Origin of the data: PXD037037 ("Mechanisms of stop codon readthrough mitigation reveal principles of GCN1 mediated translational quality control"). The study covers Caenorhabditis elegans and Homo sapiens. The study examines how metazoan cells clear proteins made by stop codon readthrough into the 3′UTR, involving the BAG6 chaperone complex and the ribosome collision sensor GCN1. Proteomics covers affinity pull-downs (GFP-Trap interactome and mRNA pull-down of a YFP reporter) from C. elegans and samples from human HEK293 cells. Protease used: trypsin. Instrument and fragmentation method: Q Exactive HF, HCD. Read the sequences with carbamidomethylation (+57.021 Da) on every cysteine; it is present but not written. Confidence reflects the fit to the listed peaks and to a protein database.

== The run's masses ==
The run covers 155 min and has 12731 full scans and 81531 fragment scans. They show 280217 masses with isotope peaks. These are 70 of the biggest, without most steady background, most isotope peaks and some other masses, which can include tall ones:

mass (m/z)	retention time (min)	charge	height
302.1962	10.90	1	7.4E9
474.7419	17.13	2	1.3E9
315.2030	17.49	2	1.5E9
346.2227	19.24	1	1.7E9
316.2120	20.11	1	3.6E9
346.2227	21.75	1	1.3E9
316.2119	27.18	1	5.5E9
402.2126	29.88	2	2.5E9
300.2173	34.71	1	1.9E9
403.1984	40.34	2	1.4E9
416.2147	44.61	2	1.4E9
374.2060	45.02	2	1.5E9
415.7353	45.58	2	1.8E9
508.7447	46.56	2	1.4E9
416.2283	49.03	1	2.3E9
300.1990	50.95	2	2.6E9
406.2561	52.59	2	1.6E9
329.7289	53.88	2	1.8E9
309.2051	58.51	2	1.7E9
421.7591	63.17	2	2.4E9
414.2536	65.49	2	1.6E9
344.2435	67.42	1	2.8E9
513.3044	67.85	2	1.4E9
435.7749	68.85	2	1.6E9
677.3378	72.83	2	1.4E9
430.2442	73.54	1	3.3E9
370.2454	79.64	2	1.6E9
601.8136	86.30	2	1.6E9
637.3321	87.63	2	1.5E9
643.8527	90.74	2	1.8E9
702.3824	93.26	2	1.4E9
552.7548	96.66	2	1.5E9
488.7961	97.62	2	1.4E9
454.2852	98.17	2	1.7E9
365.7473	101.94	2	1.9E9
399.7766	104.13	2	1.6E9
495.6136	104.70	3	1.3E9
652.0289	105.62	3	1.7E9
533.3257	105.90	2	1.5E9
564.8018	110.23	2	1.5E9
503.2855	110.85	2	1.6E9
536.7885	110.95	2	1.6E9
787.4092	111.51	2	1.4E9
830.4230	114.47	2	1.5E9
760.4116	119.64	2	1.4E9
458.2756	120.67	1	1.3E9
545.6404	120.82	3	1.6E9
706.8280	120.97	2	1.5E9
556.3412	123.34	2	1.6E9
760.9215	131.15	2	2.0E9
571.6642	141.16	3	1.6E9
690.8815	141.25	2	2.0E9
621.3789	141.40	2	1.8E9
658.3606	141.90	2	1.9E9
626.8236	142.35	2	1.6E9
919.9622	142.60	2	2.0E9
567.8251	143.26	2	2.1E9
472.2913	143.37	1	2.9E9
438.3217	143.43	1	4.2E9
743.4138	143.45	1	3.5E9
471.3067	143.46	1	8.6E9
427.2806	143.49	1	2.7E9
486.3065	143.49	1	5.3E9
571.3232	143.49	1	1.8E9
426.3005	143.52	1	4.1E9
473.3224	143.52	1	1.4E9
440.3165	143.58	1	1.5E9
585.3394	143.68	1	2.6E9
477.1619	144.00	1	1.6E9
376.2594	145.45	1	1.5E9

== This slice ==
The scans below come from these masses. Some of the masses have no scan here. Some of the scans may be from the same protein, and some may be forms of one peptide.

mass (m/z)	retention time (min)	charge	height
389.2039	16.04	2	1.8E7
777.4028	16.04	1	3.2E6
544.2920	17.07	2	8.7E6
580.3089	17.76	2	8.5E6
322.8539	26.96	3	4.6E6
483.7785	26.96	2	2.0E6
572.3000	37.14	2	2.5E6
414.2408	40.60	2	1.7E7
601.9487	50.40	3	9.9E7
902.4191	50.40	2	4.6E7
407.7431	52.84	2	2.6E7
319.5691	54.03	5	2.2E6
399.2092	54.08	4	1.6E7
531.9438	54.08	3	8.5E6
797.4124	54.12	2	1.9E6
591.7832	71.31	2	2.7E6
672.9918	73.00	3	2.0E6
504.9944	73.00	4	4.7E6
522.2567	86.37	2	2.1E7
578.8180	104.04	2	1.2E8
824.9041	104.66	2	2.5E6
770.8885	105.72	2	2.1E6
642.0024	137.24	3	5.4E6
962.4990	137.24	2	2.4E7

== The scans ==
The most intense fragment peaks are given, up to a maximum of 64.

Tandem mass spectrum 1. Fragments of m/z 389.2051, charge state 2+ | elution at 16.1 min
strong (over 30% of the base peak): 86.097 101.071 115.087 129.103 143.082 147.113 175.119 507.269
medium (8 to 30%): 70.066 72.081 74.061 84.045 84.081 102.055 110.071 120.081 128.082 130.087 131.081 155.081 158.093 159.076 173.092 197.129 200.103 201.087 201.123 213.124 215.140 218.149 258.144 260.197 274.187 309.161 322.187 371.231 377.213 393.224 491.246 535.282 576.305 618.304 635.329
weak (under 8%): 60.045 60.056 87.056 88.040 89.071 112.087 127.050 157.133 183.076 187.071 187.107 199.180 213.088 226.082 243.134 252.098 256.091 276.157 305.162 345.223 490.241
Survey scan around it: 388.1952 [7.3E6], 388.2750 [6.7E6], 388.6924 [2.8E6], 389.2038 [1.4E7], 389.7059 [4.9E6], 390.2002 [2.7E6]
Best match: AAQNAFR
Match confidence: 0.90
Identified fragments:
Q-NH3 immonium 84.045
N immonium 87.056
Q immonium 101.071
R-NH3 immonium 112.087
a2 115.087
F immonium 120.081
b2 143.082
y1-NH3 158.093
y1 175.119
y2-NH3 305.162
y2 322.187
y3 393.224
y4-NH3 490.241
y4 507.269
y5-NH3 618.304
y5 635.329

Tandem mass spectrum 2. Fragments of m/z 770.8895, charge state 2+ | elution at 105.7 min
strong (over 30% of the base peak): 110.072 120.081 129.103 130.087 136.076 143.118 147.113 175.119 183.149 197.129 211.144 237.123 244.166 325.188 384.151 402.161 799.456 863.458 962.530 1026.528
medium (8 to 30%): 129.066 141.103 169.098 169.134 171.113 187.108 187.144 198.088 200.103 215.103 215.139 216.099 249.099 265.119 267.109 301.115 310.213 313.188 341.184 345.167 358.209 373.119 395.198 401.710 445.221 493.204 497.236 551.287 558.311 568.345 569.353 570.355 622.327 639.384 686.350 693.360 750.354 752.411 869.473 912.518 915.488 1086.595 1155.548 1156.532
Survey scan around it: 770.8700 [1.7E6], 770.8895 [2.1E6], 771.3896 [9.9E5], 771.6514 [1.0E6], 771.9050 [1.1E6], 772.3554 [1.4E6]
Best match: AN[Deamidated]NTIYGLAAGVM[Oxidation]TK
Match confidence: 0.70
Alternatives: ANN[Deamidated]TIYGLAAGVM[Oxidation]TK (confidence 0.30)
Identified fragments for the leading candidate:
y1-H2O 129.103
y1-NH3 130.087
Y immonium 136.076
y1 147.113
internal AAG 200.103
b3 301.115
internal GLAA 313.188
b4-H2O 384.151
y3 395.198
b4 402.161
b5-H2O 497.236
y5 551.287
y6 622.327
y7 693.360
y9 863.458
y10-CH4SO 962.530
y10 1026.528

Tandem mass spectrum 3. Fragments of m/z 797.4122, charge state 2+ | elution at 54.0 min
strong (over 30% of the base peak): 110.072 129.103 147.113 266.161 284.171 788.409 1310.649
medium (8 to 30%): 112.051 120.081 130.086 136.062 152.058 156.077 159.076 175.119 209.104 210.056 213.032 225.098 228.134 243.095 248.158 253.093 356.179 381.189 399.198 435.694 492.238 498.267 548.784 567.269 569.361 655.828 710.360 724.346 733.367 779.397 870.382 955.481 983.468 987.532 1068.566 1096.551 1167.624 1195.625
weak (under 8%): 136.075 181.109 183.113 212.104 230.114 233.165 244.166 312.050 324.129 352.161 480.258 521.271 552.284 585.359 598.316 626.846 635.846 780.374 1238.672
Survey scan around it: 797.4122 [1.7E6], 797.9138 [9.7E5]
Best match: AHDDRFQIIVDHK
Match confidence: 0.98
Identified fragments:
H immonium 110.072
F immonium 120.081
y1-H2O 129.103
y1-NH3 130.086
y1 147.113
a2 181.109
b2 209.104
internal HD-CO 225.098
internal HD 253.093
y2-H2O 266.161
y2 284.171
b3 324.129
internal VDH 352.161
y3-H2O 381.189
y3 399.198
b7 2+ 435.694
y4-H2O 480.258
b8 2+ 492.238
y4 498.267
b9 2+ 548.784
b10 2+ 598.316
y10-H2O 2+ 626.846
y10 2+ 635.846
b11 2+ 655.828
p-H2O 2+ 788.409
b7 870.382
b8 983.468
b9 1096.551
a10 1167.624
b10 1195.625
b11 1310.649

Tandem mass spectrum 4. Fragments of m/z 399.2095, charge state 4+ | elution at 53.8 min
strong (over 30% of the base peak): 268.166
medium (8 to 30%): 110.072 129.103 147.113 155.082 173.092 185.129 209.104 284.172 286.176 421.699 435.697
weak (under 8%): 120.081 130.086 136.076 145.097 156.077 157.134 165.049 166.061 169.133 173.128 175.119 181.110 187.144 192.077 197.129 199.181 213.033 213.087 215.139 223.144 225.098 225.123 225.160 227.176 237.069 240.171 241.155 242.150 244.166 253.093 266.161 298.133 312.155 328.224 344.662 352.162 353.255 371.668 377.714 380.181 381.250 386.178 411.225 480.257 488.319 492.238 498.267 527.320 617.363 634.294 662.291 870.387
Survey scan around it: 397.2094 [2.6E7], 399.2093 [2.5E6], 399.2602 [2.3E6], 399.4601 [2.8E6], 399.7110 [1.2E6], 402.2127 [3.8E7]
The same neutral mass as scan 3, at another charge and at about the same time. Recurring here: that scan's b2, b7, b7 2+, b8 2+, y1, y2 and y4.
Best match: AHDDRFQIIVDHK
Match confidence: 0.99
Identified fragments:
H immonium 110.072
F immonium 120.081
y1-H2O 129.103
y1-NH3 130.086
y1 147.113
a2 181.110
b2 209.104
y6 3+ 242.150
y2-H2O 266.161
y2 284.172
b5 2+ 298.133
internal VDH 352.162
b6 2+ 371.668
b7 2+ 435.697
y4-H2O 480.257
b8 2+ 492.238
y4 498.267
b7 870.387

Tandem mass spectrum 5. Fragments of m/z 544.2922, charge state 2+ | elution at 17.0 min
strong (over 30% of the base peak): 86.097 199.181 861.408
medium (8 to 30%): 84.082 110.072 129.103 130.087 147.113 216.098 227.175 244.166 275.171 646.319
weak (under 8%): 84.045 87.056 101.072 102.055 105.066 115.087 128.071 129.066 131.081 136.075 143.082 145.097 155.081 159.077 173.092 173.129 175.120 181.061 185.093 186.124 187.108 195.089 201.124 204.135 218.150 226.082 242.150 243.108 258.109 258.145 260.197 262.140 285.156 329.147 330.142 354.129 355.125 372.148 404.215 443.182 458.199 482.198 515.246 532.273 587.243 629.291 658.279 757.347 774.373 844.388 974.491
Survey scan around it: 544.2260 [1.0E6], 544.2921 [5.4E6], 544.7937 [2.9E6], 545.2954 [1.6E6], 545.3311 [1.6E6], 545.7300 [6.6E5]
Best match: IISQNQEAGK
Match confidence: 0.99
Identified fragments:
E-H2O immonium 84.045
K-NH3 immonium 84.082
L/I immonium 86.097
N immonium 87.056
Q immonium 101.072
E immonium 102.055
internal AG 129.066
y1-H2O 129.103
y1-NH3 130.087
y1 147.113
internal IS-CO 173.129
y2-H2O 186.124
y2-NH3 187.108
a2 199.181
internal IS 201.124
y2 204.135
internal SQ 216.098
b2 227.175
internal QN 243.108
internal QE 258.109
y3-NH3 258.145
y3 275.171
internal QEA 329.147
internal SQN 330.142
internal NQE 372.148
y4 404.215
internal SQNQ 458.199
y5-NH3 515.246
y5 532.273
y6-NH3 629.291
y6 646.319
y7-NH3 757.347
y7 774.373
y8-NH3 844.388
y8 861.408
y9 974.491

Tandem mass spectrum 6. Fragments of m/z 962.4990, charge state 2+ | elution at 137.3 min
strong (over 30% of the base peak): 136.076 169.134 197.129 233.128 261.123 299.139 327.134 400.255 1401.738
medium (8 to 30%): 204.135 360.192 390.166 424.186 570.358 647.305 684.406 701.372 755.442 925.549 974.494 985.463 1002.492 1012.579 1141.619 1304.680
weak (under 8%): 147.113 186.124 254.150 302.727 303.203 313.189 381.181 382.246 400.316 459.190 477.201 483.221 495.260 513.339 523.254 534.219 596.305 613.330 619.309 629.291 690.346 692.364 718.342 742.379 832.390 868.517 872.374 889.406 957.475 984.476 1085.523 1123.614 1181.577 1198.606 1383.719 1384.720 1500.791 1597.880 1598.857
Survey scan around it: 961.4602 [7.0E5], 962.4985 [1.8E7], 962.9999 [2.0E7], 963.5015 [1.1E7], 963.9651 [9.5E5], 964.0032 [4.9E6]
Best match: YYPVPYESGLANGLPVGK
Match confidence: 0.99
Identified fragments:
Y immonium 136.076
y1 147.113
internal PV-CO 169.134
y2-H2O 186.124
internal PV 197.129
y2 204.135
internal YP-CO 233.128
internal PVG 254.150
internal YP 261.123
a2 299.139
y3 303.203
b2 327.134
internal YPV 360.192
y4-H2O 382.246
internal PYE 390.166
y4 400.255
b3 424.186
internal PYES 477.201
a4 495.260
y5 513.339
b4 523.254
internal PYESG 534.219
y6 570.358
internal PYESGL 647.305
y7 684.406
y14-H2O 2+ 692.364
y14 2+ 701.372
y8 755.442
y9 868.517
y10 925.549
y11 1012.579
y12-H2O 1123.614
y12 1141.619
y13 1304.680
y14-H2O 1383.719
y14-NH3 1384.720
y14 1401.738
y15 1500.791

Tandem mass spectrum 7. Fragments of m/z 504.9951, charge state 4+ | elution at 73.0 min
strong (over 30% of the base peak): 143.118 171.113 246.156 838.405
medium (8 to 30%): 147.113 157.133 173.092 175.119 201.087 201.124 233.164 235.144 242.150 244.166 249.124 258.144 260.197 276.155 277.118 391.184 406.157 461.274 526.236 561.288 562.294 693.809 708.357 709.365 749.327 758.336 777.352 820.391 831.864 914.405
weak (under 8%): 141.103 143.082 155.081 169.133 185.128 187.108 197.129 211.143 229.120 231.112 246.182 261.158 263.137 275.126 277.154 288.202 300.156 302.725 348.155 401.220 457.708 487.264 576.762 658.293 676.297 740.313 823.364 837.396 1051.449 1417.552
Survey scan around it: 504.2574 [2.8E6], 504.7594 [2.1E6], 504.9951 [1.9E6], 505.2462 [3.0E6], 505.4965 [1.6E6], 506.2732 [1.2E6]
Best match: VAALFEAYTHHTNNSDAR
Match confidence: 0.99
Identified fragments:
internal AA 143.082
a2 143.118
internal AL-CO 157.133
b2 171.113
internal EA-CO 173.092
y1 175.119
internal AL 185.128
internal EA 201.087
internal LF-CO 233.164
b3 242.150
y2 246.156
internal FE-CO 249.124
internal LF 261.158
internal HH 275.126
internal FE 277.118
internal FEA 348.155
y8 2+ 457.708
y9 2+ 526.236
y10 2+ 576.762
y11 2+ 658.293
y6 676.297
y12 2+ 693.809
y13-H2O 2+ 749.327
y13 2+ 758.336
y7 777.352
b15-NH3 2+ 820.391
y14-NH3 2+ 823.364
y14 2+ 831.864
y8 914.405

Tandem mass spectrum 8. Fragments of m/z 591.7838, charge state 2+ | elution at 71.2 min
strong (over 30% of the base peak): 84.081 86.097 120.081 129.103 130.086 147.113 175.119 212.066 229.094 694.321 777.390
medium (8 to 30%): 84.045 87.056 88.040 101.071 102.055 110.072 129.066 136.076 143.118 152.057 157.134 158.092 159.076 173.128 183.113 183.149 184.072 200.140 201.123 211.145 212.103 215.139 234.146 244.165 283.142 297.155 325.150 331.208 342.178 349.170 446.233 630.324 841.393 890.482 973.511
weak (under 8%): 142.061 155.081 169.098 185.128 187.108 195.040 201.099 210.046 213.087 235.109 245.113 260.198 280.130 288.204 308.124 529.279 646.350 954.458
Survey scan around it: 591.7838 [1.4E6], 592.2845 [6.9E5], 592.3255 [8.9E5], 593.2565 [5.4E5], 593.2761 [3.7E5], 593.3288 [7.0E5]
Best match: NNLFTM[Oxidation]DGVR
Match confidence: 0.99
Identified fragments:
L/I immonium 86.097
a1 87.056
D immonium 88.040
F immonium 120.081
y1-NH3 158.092
y1 175.119
a2 201.099
b2-NH3 212.066
b2 229.094
b3-NH3 325.150
y3 331.208
b3 342.178
y4 446.233
y6-CH4SO 630.324
y6 694.321
y7-CH4SO 777.390
y7 841.393
y8 954.458

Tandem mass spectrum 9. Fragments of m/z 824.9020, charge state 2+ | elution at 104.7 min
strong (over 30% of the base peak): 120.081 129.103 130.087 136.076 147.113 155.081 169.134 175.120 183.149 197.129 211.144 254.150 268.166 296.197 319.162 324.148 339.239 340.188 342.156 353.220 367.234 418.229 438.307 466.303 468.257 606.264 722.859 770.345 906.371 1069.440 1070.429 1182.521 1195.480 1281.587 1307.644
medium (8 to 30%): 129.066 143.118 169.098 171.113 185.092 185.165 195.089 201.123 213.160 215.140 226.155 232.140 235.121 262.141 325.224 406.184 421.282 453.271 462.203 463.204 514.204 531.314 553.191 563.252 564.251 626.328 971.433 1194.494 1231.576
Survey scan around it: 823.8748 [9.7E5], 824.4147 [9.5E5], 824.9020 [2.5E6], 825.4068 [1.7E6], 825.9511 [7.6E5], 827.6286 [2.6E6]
Best match: GFHGDLNETFLVGDK
Match confidence: 0.99
Identified fragments:
F immonium 120.081
y1-H2O 129.103
y1-NH3 130.087
y1 147.113
y2 262.141
y3 319.162
b3-H2O 324.148
b3 342.156
y4 418.229
b5 514.204
y5 531.314
y13 2+ 722.859
b9 971.433
b11 1231.576
y12 1307.644

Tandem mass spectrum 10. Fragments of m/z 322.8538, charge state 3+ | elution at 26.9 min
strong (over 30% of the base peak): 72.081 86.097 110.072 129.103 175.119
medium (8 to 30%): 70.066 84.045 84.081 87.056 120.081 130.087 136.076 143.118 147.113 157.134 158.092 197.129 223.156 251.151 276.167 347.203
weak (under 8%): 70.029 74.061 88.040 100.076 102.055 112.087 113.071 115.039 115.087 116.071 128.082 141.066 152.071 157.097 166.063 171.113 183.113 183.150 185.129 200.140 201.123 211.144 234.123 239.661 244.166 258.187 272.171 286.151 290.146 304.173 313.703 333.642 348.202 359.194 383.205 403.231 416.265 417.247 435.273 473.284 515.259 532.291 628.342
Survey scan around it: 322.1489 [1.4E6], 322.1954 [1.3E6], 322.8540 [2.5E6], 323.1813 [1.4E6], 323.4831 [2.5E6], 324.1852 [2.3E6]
Best match: ALHIANATR
Match confidence: 0.95
Identified fragments:
T immonium 74.061
L/I immonium 86.097
N immonium 87.056
H immonium 110.072
R-NH3 immonium 112.087
a2 157.134
y1-NH3 158.092
y1 175.119
b2 185.129
y2 276.167
y3 347.203
y7-NH3 2+ 383.205
b4 435.273
y5-NH3 515.259
y6-NH3 628.342

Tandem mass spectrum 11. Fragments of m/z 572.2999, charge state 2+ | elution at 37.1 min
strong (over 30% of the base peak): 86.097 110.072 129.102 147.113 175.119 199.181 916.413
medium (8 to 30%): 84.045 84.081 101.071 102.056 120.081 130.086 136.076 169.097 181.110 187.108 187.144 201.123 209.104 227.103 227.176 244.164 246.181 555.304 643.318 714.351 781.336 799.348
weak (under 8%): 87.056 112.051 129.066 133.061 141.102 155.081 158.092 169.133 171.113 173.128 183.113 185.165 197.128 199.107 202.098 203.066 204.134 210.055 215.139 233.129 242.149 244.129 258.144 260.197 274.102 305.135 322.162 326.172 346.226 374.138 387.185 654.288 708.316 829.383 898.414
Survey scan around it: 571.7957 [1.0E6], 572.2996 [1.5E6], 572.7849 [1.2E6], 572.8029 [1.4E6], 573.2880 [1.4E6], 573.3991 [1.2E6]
Best match: HANANGFSVVK
Match confidence: 0.90
Identified fragments:
K-NH3 immonium 84.081
N immonium 87.056
H immonium 110.072
F immonium 120.081
y1-H2O 129.102
y1-NH3 130.086
y1 147.113
a2 181.110
b2 209.104
y2 246.181
b3-H2O 305.135
b8-H2O 781.336
b8 799.348
b9 898.414

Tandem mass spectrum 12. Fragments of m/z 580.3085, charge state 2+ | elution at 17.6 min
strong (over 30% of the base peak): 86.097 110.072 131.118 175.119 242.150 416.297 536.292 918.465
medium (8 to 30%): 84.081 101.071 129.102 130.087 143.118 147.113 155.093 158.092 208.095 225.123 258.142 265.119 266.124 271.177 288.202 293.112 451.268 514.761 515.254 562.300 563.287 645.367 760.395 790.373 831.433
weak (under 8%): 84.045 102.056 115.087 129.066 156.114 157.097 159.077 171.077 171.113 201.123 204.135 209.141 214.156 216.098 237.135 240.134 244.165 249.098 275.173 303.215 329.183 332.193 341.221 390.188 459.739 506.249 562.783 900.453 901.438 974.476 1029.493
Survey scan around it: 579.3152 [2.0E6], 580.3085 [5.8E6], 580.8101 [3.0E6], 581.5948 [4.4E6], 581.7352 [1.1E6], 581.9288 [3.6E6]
Best match: LQSADNDIRK
Match confidence: 0.99
Identified fragments:
Q-NH3 immonium 84.045
K-NH3 immonium 84.081
L/I immonium 86.097
Q immonium 101.071
y1-H2O 129.102
y1-NH3 130.087
y1 147.113
internal SA 159.077
a2 214.156
internal QS 216.098
b2-NH3 225.123
b2 242.150
y2 303.215
b3 329.183
y3 416.297
y8 2+ 459.739
y9-H2O 2+ 514.761
b5 515.254
y5 645.367
y6 760.395
y7 831.433
y8-H2O 900.453
y8-NH3 901.438
y8 918.465
y9-NH3 1029.493

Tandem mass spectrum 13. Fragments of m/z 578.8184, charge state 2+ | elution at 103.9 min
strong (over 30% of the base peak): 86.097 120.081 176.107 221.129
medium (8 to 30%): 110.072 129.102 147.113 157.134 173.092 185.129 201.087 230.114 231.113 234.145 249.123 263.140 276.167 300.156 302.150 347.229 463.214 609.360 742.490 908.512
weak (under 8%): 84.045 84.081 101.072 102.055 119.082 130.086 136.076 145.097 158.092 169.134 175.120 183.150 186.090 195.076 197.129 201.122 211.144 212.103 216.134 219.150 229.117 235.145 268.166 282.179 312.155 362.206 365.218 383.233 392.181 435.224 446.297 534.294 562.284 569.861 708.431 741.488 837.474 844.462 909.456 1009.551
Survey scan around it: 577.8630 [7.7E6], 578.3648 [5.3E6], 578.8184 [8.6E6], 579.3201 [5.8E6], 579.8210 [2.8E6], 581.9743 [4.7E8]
Best match: no confident match

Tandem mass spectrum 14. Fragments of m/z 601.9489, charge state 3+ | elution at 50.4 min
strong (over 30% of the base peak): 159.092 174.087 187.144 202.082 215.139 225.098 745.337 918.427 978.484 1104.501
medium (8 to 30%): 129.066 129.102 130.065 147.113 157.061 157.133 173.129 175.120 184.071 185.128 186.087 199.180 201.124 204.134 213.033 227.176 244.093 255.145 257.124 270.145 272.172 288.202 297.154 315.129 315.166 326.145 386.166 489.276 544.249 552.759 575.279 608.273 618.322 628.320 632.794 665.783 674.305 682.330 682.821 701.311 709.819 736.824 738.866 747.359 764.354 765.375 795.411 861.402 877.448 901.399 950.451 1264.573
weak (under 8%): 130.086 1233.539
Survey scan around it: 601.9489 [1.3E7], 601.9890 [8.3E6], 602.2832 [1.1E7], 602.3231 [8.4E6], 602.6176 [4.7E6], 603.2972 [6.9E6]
Best match: NSLAANEWGNEEREGK
Match confidence: 0.99
Identified fragments:
y1-H2O 129.102
y1-NH3 130.086
y1 147.113
W immonium 159.092
a2 174.087
b2-H2O 184.071
b2 202.082
y2 204.134
internal AAN 257.124
b3-H2O 297.154
internal ANE 315.129
b3 315.166
internal AANE 386.166
y4 489.276
y9-NH3 2+ 544.249
y9 2+ 552.759
y10-H2O 2+ 608.273
y5 618.322
y11-NH3 2+ 665.783
y11 2+ 674.305
y12-NH3 2+ 701.311
y12 2+ 709.819
y13-NH3 2+ 736.824
y13 2+ 745.337
y6 747.359
y7 861.402
y8-NH3 901.399
y8 918.427
y9 1104.501
y10 1233.539

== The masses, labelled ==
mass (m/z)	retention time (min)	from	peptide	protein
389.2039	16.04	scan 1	AAQNAFR	alh-1
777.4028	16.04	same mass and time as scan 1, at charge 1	AAQNAFR	alh-1
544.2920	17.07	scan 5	IISQNQEAGK	lbp-4
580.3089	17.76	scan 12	LQSADNDIRK	imb-3
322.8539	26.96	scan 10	ALHIANATR	alh-1
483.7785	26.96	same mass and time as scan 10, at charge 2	ALHIANATR	alh-1
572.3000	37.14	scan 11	HANANGFSVVK	map-1
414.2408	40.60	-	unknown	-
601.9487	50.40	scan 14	NSLAANEWGNEEREGK	lec-1
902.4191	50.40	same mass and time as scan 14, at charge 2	NSLAANEWGNEEREGK	lec-1
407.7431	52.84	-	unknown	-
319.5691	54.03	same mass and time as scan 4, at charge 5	AHDDRFQIIVDHK	lec-1
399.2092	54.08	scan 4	AHDDRFQIIVDHK	lec-1
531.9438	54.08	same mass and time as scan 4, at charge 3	AHDDRFQIIVDHK	lec-1
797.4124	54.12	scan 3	AHDDRFQIIVDHK	lec-1
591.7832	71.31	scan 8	NNLFTM[Oxidation]DGVR	sly-1
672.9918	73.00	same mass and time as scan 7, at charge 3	VAALFEAYTHHTNNSDAR	imb-3
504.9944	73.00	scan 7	VAALFEAYTHHTNNSDAR	imb-3
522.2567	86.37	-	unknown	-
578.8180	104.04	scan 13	unknown	-
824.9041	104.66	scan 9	GFHGDLNETFLVGDK	map-1
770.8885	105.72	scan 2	AN[Deamidated]NTIYGLAAGVM[Oxidation]TK (site uncertain)	alh-1
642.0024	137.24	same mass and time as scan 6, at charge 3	YYPVPYESGLANGLPVGK	lec-1
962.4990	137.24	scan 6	YYPVPYESGLANGLPVGK	lec-1

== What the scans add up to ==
- Scans 1, 2 and 10: 3 peptides of Aldehyde dehydrogenase domain-containing protein (alh-1, Q20780). These scans cover residues 75-81, 430-444 and 449-457 of its 510 residues.
- Scans 3, 4, 6 and 14: 3 peptides of 32 kDa beta-galactoside-binding lectin (lec-1, P36573). These scans cover residues 101-113, 147-164 and 206-221 of its 279 residues.
- Scans 7 and 12: 2 peptides of Importin N-terminal domain-containing protein (imb-3, Q9N5V3). These scans cover residues 13-22 and 37-54 of its 1092 residues.
- Scans 9 and 11: 2 peptides of Methionine aminopeptidase (map-1, Q965Y1). These scans cover residues 208-222 and 261-271 of its 371 residues.